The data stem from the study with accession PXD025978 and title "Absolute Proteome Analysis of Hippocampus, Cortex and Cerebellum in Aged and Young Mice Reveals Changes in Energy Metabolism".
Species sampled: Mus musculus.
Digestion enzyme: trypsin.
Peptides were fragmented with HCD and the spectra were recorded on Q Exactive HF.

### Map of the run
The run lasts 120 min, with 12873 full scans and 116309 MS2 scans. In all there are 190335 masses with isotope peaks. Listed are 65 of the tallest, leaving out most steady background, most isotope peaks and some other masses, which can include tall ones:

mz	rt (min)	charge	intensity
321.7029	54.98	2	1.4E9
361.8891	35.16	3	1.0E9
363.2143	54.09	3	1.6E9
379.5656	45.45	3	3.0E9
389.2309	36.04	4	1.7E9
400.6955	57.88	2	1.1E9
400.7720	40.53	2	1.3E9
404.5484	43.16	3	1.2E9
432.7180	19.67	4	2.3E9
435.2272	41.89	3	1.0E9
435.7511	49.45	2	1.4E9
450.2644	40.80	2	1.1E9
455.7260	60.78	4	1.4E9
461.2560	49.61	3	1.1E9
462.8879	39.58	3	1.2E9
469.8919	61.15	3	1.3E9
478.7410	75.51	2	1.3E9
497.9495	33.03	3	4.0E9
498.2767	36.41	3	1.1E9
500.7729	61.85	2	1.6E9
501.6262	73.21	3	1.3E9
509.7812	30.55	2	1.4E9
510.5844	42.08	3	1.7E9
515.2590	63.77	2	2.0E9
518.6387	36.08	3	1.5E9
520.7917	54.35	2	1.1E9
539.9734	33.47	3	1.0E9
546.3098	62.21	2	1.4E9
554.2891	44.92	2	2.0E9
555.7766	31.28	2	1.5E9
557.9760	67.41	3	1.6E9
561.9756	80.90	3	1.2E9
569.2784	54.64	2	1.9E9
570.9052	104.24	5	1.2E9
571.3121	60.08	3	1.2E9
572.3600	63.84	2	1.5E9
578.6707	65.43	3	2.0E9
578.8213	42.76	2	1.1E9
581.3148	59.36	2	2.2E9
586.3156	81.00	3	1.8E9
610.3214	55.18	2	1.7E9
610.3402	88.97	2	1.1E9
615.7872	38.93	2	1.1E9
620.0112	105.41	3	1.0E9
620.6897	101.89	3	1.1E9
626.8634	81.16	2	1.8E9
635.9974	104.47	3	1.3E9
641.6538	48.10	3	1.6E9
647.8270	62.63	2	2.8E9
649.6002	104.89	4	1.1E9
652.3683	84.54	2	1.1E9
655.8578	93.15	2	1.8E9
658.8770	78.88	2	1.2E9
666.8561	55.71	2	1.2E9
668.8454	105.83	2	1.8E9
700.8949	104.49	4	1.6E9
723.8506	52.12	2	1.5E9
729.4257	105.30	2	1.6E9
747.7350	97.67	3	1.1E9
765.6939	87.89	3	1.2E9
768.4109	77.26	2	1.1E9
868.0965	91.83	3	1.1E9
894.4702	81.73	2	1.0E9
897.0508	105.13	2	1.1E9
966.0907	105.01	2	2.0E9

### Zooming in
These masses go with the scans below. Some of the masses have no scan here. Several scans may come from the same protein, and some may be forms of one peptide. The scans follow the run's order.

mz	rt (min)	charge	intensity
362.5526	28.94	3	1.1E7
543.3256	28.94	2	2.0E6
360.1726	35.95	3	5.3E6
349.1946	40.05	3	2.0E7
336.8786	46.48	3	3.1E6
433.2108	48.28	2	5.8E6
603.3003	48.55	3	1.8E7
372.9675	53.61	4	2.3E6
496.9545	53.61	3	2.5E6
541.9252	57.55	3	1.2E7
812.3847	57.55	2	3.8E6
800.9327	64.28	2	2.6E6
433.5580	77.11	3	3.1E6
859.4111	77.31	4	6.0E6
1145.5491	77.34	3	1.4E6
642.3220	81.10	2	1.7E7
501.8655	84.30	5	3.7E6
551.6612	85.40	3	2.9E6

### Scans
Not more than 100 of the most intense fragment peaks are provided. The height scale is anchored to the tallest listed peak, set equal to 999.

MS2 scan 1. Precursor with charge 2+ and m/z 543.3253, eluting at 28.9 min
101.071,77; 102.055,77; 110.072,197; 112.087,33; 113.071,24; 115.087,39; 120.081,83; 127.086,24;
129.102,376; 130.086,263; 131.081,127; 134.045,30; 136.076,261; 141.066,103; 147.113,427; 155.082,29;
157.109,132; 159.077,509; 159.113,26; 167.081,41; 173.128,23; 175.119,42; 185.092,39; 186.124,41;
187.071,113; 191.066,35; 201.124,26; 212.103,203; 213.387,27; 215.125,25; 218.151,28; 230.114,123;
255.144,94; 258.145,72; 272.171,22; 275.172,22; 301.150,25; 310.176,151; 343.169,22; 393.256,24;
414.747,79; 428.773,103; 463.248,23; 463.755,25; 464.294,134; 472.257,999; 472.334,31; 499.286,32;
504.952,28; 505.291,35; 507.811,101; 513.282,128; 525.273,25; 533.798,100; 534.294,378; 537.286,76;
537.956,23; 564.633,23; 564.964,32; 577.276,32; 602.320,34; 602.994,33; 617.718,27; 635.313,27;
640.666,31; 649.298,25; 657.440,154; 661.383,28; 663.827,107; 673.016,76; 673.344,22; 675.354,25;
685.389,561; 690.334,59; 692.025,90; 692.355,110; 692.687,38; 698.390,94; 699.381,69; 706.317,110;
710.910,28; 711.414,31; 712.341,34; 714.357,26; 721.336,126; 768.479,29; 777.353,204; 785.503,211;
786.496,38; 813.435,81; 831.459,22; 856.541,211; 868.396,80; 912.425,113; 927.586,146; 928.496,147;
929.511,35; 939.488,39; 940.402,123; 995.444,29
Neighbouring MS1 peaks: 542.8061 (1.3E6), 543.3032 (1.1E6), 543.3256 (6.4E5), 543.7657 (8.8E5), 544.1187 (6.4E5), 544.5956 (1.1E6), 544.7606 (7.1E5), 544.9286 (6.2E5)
Hits:
#1 ASAAQLRIQK	99%
Source protein: NEDD8-conjugating enzyme Ubc12 (Ube2m, P61082)
Assignments:
m/z 147.113: y(1) +K
m/z 275.172: y(2) +Q
m/z 657.440: y(5) +LRI
m/z 785.503: y(6) +Q
m/z 393.256: y(6)²⁺
m/z 856.541: y(7) +A
m/z 428.773: y(7)²⁺
m/z 927.586: y(8) +A
m/z 464.294: y(8)²⁺
m/z 507.811: y(9)²⁺ +S
m/z 159.077: b(2) +AS
m/z 230.114: b(3) +A
m/z 301.150: b(4) +A
m/z 698.390: b(7) +QLR
m/z 129.102: y(1)-H2O
m/z 130.086: y(1)-NH3
m/z 258.145: y(2)-NH3
m/z 768.479: y(6)-NH3
m/z 499.286: y(9)-NH3²⁺
m/z 141.066: b(2)-H2O
m/z 212.103: b(3)-H2O
m/z 525.273: b(6)-NH3
m/z 131.081: a(2)
m/z 101.071: immonium Q
m/z 112.087: immonium R-NH3

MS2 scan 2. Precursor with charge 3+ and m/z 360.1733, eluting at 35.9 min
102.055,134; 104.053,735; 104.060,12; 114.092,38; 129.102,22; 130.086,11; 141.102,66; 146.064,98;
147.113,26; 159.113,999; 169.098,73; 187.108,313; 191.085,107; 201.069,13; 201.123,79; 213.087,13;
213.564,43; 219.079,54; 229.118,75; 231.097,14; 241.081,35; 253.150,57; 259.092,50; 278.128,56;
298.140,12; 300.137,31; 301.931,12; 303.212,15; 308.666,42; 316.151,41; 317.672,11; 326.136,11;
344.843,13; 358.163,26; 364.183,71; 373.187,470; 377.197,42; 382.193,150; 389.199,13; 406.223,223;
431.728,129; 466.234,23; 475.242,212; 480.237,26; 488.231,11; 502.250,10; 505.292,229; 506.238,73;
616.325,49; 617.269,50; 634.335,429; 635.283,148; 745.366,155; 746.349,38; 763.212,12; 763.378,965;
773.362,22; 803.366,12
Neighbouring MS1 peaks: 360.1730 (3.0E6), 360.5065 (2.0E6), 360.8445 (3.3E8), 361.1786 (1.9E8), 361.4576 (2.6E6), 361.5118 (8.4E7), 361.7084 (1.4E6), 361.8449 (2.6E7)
Hits:
#1 SEVEELMNK	55%
Source protein: Rho GTPase-activating protein 10 (Arhgap10, Q6Y5D8), if the peptide is right
Assignments:
m/z 147.113: y(1) +K
m/z 505.292: y(4) +LMN
m/z 253.150: y(4)²⁺
m/z 634.335: y(5) +E
m/z 317.672: y(5)²⁺
m/z 763.378: y(6) +E
m/z 382.193: y(6)²⁺
m/z 431.728: y(7)²⁺ +V
m/z 130.086: y(1)-NH3
m/z 616.325: y(5)-H2O
m/z 308.666: y(5)-H2O²⁺
m/z 745.366: y(6)-H2O
m/z 746.349: y(6)-NH3
m/z 373.187: y(6)-H2O²⁺
m/z 102.055: immonium E
m/z 104.053: immonium M

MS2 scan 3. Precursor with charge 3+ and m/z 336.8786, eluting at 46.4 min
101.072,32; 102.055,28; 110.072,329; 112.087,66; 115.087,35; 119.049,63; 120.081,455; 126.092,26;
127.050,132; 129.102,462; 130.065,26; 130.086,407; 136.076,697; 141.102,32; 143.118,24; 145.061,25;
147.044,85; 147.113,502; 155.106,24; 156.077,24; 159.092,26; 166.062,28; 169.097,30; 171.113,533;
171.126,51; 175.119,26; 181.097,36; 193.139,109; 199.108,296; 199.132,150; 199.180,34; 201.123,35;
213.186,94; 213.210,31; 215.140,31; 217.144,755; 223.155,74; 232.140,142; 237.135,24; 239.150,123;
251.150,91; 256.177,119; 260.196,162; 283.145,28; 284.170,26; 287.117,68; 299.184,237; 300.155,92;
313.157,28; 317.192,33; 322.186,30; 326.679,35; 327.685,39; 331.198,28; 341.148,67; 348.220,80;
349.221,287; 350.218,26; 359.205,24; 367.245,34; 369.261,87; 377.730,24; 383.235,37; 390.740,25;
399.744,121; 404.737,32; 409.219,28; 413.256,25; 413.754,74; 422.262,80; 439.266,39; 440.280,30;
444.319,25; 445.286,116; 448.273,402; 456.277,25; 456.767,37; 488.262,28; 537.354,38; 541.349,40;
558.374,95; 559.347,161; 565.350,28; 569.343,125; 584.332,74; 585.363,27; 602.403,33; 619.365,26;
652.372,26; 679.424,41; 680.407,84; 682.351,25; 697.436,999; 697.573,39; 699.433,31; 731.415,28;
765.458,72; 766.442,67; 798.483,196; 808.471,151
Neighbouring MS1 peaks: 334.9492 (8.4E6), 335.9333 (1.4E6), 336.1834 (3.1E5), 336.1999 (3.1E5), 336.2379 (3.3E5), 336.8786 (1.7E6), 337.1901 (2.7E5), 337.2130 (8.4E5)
Hits:
#1 IPTPRLPSK	99%
Source protein: Enhancer of mRNA-decapping protein 4 (Edc4, Q3UJB9)
Assignments:
m/z 147.113: y(1) +K
m/z 331.198: y(3) +PS
m/z 697.436: y(6) +PRL
m/z 349.221: y(6)²⁺
m/z 798.483: y(7) +T
m/z 399.744: y(7)²⁺
m/z 448.273: y(8)²⁺ +P
m/z 299.184: y(8)³⁺
m/z 565.350: b(5)
m/z 129.102: y(1)-H2O
m/z 130.086: y(1)-NH3
m/z 679.424: y(6)-H2O
m/z 680.407: y(6)-NH3
m/z 390.740: y(7)-H2O²⁺
m/z 439.266: y(8)-H2O²⁺
m/z 367.245: int. PRL
m/z 112.087: immonium R-NH3
Looks chimeric with: VRLPALHIAARK/4 at m/z 336.97, with b(2) 256.177, b(3) 369.261, y(4) 445.286, b(5) 537.354, y(5) 558.374

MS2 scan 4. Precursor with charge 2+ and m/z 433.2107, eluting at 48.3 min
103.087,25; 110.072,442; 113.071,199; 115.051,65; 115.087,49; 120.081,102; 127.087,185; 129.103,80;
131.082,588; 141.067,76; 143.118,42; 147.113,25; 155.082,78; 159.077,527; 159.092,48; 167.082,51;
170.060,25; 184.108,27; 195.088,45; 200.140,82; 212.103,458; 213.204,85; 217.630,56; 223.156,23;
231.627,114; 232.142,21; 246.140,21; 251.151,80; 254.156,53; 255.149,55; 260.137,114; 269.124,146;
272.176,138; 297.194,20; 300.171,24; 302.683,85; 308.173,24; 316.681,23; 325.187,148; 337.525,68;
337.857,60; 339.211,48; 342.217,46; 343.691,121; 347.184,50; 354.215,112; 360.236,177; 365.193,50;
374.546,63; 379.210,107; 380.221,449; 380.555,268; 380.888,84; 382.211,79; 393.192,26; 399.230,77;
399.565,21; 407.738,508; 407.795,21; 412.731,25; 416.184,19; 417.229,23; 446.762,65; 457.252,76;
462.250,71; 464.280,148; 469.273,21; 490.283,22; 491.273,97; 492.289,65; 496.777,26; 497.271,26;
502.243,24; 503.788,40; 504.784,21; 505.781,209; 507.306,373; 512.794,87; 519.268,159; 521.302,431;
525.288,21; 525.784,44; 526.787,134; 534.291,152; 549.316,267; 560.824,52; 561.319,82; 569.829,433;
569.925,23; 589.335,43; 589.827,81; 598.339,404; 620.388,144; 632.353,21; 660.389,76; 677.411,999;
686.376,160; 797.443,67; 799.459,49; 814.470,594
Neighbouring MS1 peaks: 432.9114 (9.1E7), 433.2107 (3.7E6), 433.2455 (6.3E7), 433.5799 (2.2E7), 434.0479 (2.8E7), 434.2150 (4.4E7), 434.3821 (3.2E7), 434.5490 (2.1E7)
Hits: no reliable match
A peptide near this m/z would explain some peaks: TGPNLHGLFGRK/3 at m/z 432.91, with y(1) 147.113, b(2) 159.077, y(3) 360.236, y(4) 507.306, y(5) 620.388, y(6) 677.411, y(7) 814.470

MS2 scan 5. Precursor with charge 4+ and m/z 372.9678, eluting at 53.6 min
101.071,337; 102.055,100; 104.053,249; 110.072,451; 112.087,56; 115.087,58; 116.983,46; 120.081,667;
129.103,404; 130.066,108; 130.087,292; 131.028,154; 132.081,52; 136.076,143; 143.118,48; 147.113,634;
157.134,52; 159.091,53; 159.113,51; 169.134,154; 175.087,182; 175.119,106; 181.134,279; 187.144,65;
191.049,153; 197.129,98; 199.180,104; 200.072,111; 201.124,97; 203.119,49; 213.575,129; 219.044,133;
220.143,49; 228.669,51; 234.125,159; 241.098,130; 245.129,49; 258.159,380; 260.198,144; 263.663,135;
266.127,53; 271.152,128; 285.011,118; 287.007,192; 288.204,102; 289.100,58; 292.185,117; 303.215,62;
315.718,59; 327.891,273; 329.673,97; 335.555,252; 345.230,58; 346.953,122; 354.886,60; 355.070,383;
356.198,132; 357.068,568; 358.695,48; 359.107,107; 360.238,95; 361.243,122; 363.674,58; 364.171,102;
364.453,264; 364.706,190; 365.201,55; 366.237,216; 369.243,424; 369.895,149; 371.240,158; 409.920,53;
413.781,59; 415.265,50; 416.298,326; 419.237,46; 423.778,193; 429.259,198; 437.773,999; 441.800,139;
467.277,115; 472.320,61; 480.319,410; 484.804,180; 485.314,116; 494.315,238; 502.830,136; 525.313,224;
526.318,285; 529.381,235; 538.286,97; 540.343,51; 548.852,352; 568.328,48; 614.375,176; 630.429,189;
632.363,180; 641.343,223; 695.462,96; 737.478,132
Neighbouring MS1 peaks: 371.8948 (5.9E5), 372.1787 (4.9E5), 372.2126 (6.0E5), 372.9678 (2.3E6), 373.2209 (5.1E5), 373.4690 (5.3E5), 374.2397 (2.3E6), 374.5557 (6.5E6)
Hits:
#1 NFMNRPVTLLRK	99%
Source protein: unspecific monooxygenase (Cyp2j9, Q9CRQ9)
Assignments:
m/z 147.113: y(1) +K
m/z 303.215: y(2) +R
m/z 416.298: y(3) +L
m/z 529.381: y(4) +L
m/z 630.429: y(5) +T
m/z 315.718: y(5)²⁺
m/z 413.781: y(7)²⁺ +PV
m/z 548.852: y(9)²⁺ +NR
m/z 366.237: y(9)³⁺
m/z 614.375: y(10)²⁺ +M
m/z 409.920: y(10)³⁺
m/z 129.103: y(1)-H2O
m/z 130.087: y(1)-NH3
m/z 540.343: y(9)-NH3²⁺
m/z 234.125: a(2)
m/z 104.053: immonium M
m/z 112.087: immonium R-NH3
m/z 120.081: immonium F

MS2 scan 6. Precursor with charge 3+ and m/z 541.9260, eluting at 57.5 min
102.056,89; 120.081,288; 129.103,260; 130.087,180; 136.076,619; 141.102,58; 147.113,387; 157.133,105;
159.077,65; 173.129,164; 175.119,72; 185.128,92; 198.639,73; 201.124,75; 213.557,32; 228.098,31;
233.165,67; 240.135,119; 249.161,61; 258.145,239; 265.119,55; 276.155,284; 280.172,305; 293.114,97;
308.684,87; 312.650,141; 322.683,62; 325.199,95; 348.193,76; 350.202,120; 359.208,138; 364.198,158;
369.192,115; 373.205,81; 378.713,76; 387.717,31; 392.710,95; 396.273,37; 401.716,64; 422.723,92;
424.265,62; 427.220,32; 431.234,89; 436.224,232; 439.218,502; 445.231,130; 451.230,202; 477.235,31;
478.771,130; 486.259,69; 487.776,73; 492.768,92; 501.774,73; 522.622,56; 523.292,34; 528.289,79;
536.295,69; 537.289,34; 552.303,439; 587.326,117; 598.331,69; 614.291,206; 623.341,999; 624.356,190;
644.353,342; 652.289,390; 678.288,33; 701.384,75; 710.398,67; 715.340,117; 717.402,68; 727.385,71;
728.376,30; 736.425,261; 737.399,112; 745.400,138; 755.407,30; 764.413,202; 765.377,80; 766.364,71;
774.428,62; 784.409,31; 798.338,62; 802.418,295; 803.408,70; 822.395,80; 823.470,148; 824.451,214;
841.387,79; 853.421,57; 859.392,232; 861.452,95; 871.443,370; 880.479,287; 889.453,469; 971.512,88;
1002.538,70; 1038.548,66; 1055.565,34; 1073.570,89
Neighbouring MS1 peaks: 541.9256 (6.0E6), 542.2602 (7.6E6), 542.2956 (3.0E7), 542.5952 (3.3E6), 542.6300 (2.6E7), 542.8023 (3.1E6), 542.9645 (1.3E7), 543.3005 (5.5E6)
Hits:
#1 SMRGGYIGSTYFER	99%
Source protein: NEDD8-conjugating enzyme Ubc12 (Ube2m, P61082)
Assignments:
m/z 175.119: y(1) +R
m/z 451.230: y(3) +FE
m/z 614.291: y(4) +Y
m/z 715.340: y(5) +T
m/z 859.392: y(7) +GS
m/z 652.289: b(6)
m/z 765.377: b(7) +I
m/z 822.395: b(8) +G
m/z 841.387: y(7)-H2O
m/z 102.056: immonium E
m/z 120.081: immonium F
m/z 136.076: immonium Y

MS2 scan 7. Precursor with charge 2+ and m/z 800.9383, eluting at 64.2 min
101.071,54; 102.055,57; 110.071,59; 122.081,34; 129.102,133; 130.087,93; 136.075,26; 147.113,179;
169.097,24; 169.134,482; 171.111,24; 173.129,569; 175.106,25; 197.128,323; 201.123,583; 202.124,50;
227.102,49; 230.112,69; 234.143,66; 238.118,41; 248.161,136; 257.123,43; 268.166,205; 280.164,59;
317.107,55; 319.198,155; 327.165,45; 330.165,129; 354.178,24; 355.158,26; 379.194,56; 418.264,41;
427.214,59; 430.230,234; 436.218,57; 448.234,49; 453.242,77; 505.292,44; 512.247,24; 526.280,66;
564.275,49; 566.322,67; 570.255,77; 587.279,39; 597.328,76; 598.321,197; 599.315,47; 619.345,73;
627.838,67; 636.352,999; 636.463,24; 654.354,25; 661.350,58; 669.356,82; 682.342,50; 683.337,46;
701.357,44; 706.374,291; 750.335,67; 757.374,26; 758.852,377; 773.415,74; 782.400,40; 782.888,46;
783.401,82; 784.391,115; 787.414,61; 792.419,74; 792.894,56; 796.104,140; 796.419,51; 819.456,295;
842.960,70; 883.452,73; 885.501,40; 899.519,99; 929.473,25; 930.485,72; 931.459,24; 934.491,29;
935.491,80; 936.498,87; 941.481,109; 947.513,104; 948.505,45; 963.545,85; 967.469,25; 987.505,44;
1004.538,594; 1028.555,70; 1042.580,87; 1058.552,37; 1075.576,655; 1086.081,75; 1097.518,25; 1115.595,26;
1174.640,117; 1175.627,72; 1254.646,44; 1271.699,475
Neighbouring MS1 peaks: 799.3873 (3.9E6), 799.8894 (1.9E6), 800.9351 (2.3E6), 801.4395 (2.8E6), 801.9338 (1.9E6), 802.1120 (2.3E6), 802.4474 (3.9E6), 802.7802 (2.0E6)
Hits:
#1 SLEPVAGQLSNSVATK	90%
Source protein: Enhancer of mRNA-decapping protein 4 (Edc4, Q3UJB9)
Assignments:
m/z 147.113: y(1) +K
m/z 248.161: y(2) +T
m/z 319.198: y(3) +A
m/z 418.264: y(4) +V
m/z 505.292: y(5) +S
m/z 619.345: y(6) +N
m/z 706.374: y(7) +S
m/z 819.456: y(8) +L
m/z 947.513: y(9) +Q
m/z 1004.538: y(10) +G
m/z 1075.576: y(11) +A
m/z 1174.640: y(12) +V
m/z 1271.699: y(13) +P
m/z 636.352: y(13)²⁺
m/z 201.123: b(2) +SL
m/z 330.165: b(3) +E
m/z 427.214: b(4) +P
m/z 526.280: b(5) +V
m/z 597.328: b(6) +A
m/z 654.354: b(7) +G
m/z 782.400: b(8) +Q
m/z 129.102: y(1)-H2O
m/z 130.087: y(1)-NH3
m/z 930.485: y(9)-NH3
m/z 987.505: y(10)-NH3
m/z 1058.552: y(11)-NH3
m/z 627.838: y(13)-NH3²⁺
m/z 173.129: a(2)
m/z 792.419: parent-NH3²⁺
m/z 169.134: int. PV-CO
m/z 171.111: int. VA
m/z 197.128: int. PV
m/z 227.102: int. EP
m/z 257.123: int. AGQ
m/z 268.166: int. PVA
m/z 101.071: immonium Q
m/z 102.055: immonium E

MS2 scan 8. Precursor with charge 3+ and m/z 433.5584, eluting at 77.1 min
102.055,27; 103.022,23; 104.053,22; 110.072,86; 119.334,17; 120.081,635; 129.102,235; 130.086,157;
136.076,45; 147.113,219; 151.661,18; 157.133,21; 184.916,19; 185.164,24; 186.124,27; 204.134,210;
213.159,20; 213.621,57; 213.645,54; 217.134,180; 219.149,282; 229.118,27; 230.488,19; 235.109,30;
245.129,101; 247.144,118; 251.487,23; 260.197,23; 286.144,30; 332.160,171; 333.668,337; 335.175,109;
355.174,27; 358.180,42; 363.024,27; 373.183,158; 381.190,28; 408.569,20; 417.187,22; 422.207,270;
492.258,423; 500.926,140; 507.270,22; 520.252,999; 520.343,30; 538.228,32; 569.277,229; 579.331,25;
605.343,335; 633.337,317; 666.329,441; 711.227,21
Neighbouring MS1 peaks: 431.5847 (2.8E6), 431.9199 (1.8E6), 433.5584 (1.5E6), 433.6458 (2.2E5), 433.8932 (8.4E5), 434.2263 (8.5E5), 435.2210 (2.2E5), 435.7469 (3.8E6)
Hits:
#1 RESFLPFSMGK	99%
Source protein: unspecific monooxygenase (Cyp2j9, Q9CRQ9) (or a close relative)
Assignments:
m/z 147.113: y(1) +K
m/z 204.134: y(2) +G
m/z 335.175: y(3) +M
m/z 422.207: y(4) +S
m/z 569.277: y(5) +F
m/z 666.329: y(6) +P
m/z 333.668: y(6)²⁺
m/z 373.183: b(3) +RES
m/z 520.252: b(4) +F
m/z 633.337: b(5) +L
m/z 129.102: y(1)-H2O
m/z 130.086: y(1)-NH3
m/z 186.124: y(2)-H2O
m/z 355.174: b(3)-H2O
m/z 492.258: a(4)
m/z 605.343: a(5)
m/z 217.134: int. PF-CO
m/z 235.109: int. SF
m/z 245.129: int. PF
m/z 332.160: int. PFS
m/z 102.055: immonium E
m/z 104.053: immonium M
m/z 120.081: immonium F

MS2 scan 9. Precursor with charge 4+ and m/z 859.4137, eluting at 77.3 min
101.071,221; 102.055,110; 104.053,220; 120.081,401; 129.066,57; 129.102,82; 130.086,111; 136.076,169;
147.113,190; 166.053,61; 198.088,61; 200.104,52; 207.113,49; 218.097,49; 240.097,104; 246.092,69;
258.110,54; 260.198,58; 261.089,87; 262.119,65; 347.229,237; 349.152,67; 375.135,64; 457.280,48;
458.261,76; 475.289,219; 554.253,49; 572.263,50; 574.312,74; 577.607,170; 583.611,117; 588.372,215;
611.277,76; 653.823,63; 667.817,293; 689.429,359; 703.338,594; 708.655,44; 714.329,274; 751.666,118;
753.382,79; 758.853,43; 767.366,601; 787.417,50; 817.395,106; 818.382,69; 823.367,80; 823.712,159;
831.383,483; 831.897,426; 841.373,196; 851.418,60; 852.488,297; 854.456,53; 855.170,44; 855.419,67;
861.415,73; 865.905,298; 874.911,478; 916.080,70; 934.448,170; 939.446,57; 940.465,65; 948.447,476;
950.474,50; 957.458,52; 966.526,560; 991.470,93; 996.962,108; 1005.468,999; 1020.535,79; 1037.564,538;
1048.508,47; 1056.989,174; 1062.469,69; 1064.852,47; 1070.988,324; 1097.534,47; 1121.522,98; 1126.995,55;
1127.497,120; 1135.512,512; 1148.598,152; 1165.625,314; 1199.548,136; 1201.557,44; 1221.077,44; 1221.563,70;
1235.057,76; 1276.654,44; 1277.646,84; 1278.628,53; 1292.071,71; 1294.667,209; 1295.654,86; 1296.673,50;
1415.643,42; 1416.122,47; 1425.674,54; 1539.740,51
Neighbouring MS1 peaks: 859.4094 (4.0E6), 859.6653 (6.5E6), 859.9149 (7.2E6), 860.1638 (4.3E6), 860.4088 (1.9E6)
Hits:
#1 RMYEQQRDNLAQQSFNMEQANYTIQSLK	99%
Source protein: Charged multivesicular body protein 5 (Chmp5, Q9D7S9)
Assignments:
m/z 147.113: y(1) +K
m/z 260.198: y(2) +L
m/z 347.229: y(3) +S
m/z 475.289: y(4) +Q
m/z 588.372: y(5) +I
m/z 852.488: y(7) +YT
m/z 966.526: y(8) +N
m/z 1037.564: y(9) +A
m/z 1165.625: y(10) +Q
m/z 1294.667: y(11) +E
m/z 1539.740: y(13) +NM
m/z 554.253: b(8)²⁺
m/z 611.277: b(9)²⁺ +N
m/z 667.817: b(10)²⁺ +L
m/z 703.338: b(11)²⁺ +A
m/z 767.366: b(12)²⁺ +Q
m/z 874.911: b(14)²⁺ +QS
m/z 583.611: b(14)³⁺
m/z 948.447: b(15)²⁺ +F
m/z 1005.468: b(16)²⁺ +N
m/z 1070.988: b(17)²⁺ +M
m/z 714.329: b(17)³⁺
m/z 1135.512: b(18)²⁺ +E
m/z 1199.548: b(19)²⁺ +Q
m/z 1235.057: b(20)²⁺ +A
m/z 823.712: b(20)³⁺
m/z 1292.071: b(21)²⁺ +N
m/z 916.080: b(22)³⁺ +Y
m/z 129.102: y(1)-H2O
m/z 130.086: y(1)-NH3
m/z 457.280: y(4)-H2O
m/z 458.261: y(4)-NH3
m/z 1020.535: y(9)-NH3
m/z 1148.598: y(10)-NH3
m/z 574.312: y(10)-H2O²⁺
m/z 1276.654: y(11)-H2O
m/z 1277.646: y(11)-NH3
m/z 758.853: b(12)-NH3²⁺
m/z 865.905: b(14)-H2O²⁺
m/z 939.446: b(15)-H2O²⁺
m/z 996.962: b(16)-NH3²⁺
m/z 1062.469: b(17)-NH3²⁺
m/z 1126.995: b(18)-NH3²⁺
m/z 200.104: int. AQ
m/z 218.097: int. NM-CO
m/z 240.097: int. EQ-H2O
m/z 246.092: int. NM
m/z 258.110: int. EQ
m/z 261.089: int. ME
m/z 262.119: int. FN
m/z 349.152: int. SFN
m/z 375.135: int. NME
m/z 101.071: immonium Q
m/z 102.055: immonium E
m/z 104.053: immonium M
m/z 120.081: immonium F
m/z 136.076: immonium Y
m/z 1127.497: b(18)-NH3²⁺ isotope

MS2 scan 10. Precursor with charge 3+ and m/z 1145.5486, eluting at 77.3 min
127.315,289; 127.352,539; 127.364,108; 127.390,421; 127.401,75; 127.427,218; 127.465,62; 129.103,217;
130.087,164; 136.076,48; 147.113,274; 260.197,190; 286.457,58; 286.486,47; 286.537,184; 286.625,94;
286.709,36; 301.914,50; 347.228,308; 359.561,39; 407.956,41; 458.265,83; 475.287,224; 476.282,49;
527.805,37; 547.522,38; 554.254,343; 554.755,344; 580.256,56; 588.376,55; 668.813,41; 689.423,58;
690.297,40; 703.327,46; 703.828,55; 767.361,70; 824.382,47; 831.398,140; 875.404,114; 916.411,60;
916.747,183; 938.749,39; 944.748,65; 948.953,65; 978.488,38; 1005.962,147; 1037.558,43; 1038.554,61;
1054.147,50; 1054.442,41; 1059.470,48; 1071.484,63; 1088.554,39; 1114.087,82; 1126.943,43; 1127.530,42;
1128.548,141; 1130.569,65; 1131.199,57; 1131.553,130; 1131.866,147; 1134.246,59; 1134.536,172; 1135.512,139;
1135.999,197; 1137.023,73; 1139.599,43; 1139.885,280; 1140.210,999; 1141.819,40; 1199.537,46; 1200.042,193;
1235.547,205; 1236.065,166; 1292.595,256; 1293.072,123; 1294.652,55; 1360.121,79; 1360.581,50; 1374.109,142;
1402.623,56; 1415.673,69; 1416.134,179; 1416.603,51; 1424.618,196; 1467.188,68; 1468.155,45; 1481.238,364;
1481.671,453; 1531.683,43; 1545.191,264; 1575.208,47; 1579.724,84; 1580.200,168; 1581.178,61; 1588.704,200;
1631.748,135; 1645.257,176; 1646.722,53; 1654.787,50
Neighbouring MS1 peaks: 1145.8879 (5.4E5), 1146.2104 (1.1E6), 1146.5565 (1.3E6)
Same neutral mass as scan 9, in a different charge state and at about the same time. Shared peaks include scan 9's b(19)²⁺, y(1), y(2), y(3), y(4), y(5), y(9) and y(11).
Hits:
#1 RMYEQQRDNLAQQSFNMEQANYTIQSLK	99%
Source protein: Charged multivesicular body protein 5 (Chmp5, Q9D7S9)
Assignments:
m/z 147.113: y(1) +K
m/z 260.197: y(2) +L
m/z 347.228: y(3) +S
m/z 475.287: y(4) +Q
m/z 588.376: y(5) +I
m/z 689.423: y(6) +T
m/z 1037.558: y(9) +ANY
m/z 1294.652: y(11) +EQ
m/z 580.256: b(4)
m/z 554.254: b(8)²⁺
m/z 703.327: b(11)²⁺ +NLA
m/z 767.361: b(12)²⁺ +Q
m/z 831.398: b(13)²⁺ +Q
m/z 1135.512: b(18)²⁺
m/z 1199.537: b(19)²⁺ +Q
m/z 129.103: y(1)-H2O
m/z 130.087: y(1)-NH3
m/z 458.265: y(4)-NH3
m/z 690.297: b(5)-H2O
m/z 1579.724: b(26)-NH3²⁺
m/z 1139.885: parent-NH3³⁺
m/z 136.076: immonium Y
m/z 554.755: b(8)²⁺ isotope
m/z 703.828: b(11)²⁺ isotope
m/z 1140.210: parent-NH3³⁺ isotope

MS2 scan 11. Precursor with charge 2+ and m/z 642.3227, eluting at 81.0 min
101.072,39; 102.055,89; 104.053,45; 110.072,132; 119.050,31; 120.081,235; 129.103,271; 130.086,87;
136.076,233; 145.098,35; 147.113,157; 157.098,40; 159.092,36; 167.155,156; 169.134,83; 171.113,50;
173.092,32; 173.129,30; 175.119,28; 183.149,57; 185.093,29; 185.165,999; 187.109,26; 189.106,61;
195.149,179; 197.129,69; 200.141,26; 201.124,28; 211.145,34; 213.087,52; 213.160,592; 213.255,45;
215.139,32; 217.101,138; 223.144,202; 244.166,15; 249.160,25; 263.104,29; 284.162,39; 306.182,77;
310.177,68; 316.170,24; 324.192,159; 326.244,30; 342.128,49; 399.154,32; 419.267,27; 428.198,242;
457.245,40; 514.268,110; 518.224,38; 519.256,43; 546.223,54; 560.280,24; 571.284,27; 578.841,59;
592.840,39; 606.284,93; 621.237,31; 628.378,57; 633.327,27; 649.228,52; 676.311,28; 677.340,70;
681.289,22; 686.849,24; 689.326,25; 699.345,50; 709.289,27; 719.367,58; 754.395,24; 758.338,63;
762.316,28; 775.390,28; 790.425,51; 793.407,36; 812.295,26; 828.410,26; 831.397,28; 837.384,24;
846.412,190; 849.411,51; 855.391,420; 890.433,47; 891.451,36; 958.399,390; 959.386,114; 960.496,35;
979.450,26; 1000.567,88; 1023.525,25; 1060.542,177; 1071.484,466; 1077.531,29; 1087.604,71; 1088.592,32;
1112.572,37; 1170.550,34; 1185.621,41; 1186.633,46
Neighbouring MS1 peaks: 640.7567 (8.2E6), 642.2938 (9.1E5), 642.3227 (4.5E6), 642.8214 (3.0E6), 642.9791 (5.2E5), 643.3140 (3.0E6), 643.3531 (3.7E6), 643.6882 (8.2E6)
Hits:
#1 LVICPDEGFYK	99%
Source protein: NEDD8-conjugating enzyme Ubc12 (Ube2m, P61082)
Assignments:
m/z 147.113: y(1) +K
m/z 310.177: y(2) +Y
m/z 457.245: y(3) +F
m/z 514.268: y(4) +G
m/z 758.338: y(6) +DE
m/z 855.391: y(7) +P
m/z 428.198: y(7)²⁺
m/z 958.399: y(8) +C
m/z 1071.484: y(9) +I
m/z 1170.550: y(10) +V
m/z 213.160: b(2) +LV
m/z 326.244: b(3) +I
m/z 129.103: y(1)-H2O
m/z 130.086: y(1)-NH3
m/z 837.384: y(7)-H2O
m/z 195.149: b(2)-H2O
m/z 185.165: a(2)
m/z 185.093: int. PD-CO
m/z 189.106: int. IC-CO
m/z 213.087: int. PD
m/z 217.101: int. IC
m/z 316.170: int. VIC
m/z 342.128: int. PDE
m/z 399.154: int. PDEG
m/z 546.223: int. PDEGF
m/z 709.289: int. PDEGFY
m/z 102.055: immonium E
m/z 120.081: immonium F
m/z 136.076: immonium Y

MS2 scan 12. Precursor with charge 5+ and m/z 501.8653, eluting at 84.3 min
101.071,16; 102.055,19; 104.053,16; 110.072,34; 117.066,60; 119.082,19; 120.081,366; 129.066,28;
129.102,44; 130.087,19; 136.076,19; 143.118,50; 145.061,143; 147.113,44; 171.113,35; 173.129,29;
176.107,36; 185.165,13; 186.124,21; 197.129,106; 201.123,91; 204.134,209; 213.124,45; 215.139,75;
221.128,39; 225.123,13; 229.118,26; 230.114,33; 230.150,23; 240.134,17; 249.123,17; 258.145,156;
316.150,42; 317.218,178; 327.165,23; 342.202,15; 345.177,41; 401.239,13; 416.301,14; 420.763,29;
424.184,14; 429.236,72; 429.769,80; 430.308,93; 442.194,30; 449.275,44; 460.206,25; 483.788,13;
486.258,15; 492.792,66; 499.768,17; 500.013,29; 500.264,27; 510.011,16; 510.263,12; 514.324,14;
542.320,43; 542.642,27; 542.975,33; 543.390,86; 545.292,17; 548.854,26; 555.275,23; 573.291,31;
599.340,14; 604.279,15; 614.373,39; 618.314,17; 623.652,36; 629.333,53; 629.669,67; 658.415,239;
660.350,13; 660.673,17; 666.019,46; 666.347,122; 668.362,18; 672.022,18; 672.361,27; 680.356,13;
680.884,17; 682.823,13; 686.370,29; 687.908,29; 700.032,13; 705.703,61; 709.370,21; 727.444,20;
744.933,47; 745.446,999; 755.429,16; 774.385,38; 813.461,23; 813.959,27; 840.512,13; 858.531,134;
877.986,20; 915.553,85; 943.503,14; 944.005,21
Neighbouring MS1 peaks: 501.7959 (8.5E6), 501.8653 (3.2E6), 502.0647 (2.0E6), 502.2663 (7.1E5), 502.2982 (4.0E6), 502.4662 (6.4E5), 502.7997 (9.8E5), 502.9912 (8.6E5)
Hits:
#1 EIFTQMEHNFMNRPVTLLRK as its M+1 isotope	98%
Source protein: unspecific monooxygenase (Cyp2j9, Q9CRQ9)
Assignments:
m/z 147.113: y(1) +K
m/z 416.301: y(3) +LR
m/z 548.854: y(9)²⁺
m/z 614.373: y(10)²⁺ +M
m/z 687.908: y(11)²⁺ +F
m/z 744.933: y(12)²⁺ +N
m/z 813.461: y(13)²⁺ +H
m/z 542.642: y(13)³⁺
m/z 877.986: y(14)²⁺ +E
m/z 943.503: y(15)²⁺ +M
m/z 629.333: y(15)³⁺
m/z 672.022: y(16)³⁺ +Q
m/z 705.703: y(17)³⁺ +T
m/z 129.102: y(1)-H2O
m/z 130.087: y(1)-NH3
m/z 225.123: b(2)-H2O
m/z 102.055: a(1)
m/z 215.139: a(2)
m/z 101.071: immonium Q
m/z 104.053: immonium M
m/z 110.072: immonium H
m/z 120.081: immonium F
m/z 542.975: y(13)³⁺ isotope
m/z 629.669: y(15)³⁺ isotope
m/z 672.361: y(16)³⁺ isotope
m/z 813.959: y(13)²⁺ isotope
m/z 944.005: y(15)²⁺ isotope

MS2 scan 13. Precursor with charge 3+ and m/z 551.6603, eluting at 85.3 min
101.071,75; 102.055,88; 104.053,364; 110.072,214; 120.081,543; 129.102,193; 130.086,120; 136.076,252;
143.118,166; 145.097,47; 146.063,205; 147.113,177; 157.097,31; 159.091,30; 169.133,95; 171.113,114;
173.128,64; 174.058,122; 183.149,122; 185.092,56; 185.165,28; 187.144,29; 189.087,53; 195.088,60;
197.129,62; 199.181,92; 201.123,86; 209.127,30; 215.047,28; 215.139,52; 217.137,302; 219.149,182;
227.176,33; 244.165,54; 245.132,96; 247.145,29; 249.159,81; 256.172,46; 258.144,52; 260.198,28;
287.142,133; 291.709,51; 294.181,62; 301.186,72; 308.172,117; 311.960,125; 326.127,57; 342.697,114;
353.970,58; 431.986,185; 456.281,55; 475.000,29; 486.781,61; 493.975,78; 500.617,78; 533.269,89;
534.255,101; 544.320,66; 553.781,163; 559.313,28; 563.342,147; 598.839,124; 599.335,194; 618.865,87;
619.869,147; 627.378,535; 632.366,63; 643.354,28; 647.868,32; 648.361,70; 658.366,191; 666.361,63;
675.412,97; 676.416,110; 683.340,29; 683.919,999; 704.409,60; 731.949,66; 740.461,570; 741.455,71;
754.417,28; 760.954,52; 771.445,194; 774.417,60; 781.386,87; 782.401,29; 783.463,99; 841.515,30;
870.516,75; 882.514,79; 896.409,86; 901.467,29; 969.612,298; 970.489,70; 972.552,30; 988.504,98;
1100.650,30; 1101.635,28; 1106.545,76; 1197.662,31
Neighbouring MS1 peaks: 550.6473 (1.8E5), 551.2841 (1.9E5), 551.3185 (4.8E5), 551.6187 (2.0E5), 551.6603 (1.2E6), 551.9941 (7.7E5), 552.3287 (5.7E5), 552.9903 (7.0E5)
Hits:
#1 [Acetyl]-MIIQRVVLNSRPGK	99%
Source protein: Prostaglandin reductase 2 (Ptgr2, Q8VDQ1)
Assignments:
m/z 147.113: y(1) +K
m/z 301.186: y(3) +PG
m/z 544.320: y(5) +SR
m/z 658.366: y(6) +N
m/z 771.445: y(7) +L
m/z 870.516: y(8) +V
m/z 563.342: y(10)²⁺ +RV
m/z 627.378: y(11)²⁺ +Q
m/z 683.919: y(12)²⁺ +I
m/z 456.281: y(12)³⁺
m/z 740.461: y(13)²⁺ +I
m/z 493.975: y(13)³⁺
m/z 174.058: b(1) +[Acetyl]-M
m/z 287.142: b(2) +I
m/z 342.697: b(5)²⁺ +IQR
m/z 783.463: b(6) +V
m/z 882.514: b(7) +V
m/z 598.839: b(10)²⁺ +LNS
m/z 129.102: y(1)-H2O
m/z 130.086: y(1)-NH3
m/z 754.417: y(7)-NH3
m/z 618.865: y(11)-NH3²⁺
m/z 675.412: y(12)-NH3²⁺
m/z 731.949: y(13)-NH3²⁺
m/z 146.063: a(1)
m/z 199.181: int. II-CO
m/z 227.176: int. II
m/z 101.071: immonium Q
m/z 104.053: immonium M

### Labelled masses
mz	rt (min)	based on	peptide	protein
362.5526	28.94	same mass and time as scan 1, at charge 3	ASAAQLRIQK	Ube2m
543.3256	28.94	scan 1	ASAAQLRIQK	Ube2m
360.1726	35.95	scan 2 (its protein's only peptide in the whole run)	SEVEELMNK (uncertain)	Arhgap10, if the peptide is right (rests on one peptide)
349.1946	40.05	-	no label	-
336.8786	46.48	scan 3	IPTPRLPSK	Edc4
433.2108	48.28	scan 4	no label	-
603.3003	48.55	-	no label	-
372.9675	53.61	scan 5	NFMNRPVTLLRK	Cyp2j9
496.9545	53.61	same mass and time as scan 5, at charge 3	NFMNRPVTLLRK	Cyp2j9
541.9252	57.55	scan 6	SMRGGYIGSTYFER	Ube2m
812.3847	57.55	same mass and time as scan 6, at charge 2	SMRGGYIGSTYFER	Ube2m
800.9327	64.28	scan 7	SLEPVAGQLSNSVATK	Edc4
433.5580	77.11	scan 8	RESFLPFSMGK	Cyp2j9 (or a close relative)
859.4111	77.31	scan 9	RMYEQQRDNLAQQSFNMEQANYTIQSLK	Chmp5
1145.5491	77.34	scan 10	RMYEQQRDNLAQQSFNMEQANYTIQSLK	Chmp5
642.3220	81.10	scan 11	LVICPDEGFYK	Ube2m
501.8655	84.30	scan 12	EIFTQMEHNFMNRPVTLLRK as its M+1 isotope	Cyp2j9
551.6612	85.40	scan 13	[Acetyl]-MIIQRVVLNSRPGK	Ptgr2

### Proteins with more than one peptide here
- Scans 1, 6 and 11: 3 peptides of NEDD8-conjugating enzyme Ubc12 (Ube2m, P61082). These scans cover residues 27-36, 62-72 and 167-180 of its 183 residues.
- Scans 3 and 7: 2 peptides of Enhancer of mRNA-decapping protein 4 (Edc4, Q3UJB9). These scans cover residues 904-912 and 1063-1078 of its 1406 residues.
- Scans 5, 8 and 12: 3 peptides of unspecific monooxygenase (Cyp2j9, Q9CRQ9). These scans cover residues 126-145 and 462-472 of its 529 residues. 1 of the peptides could also come from a close relative.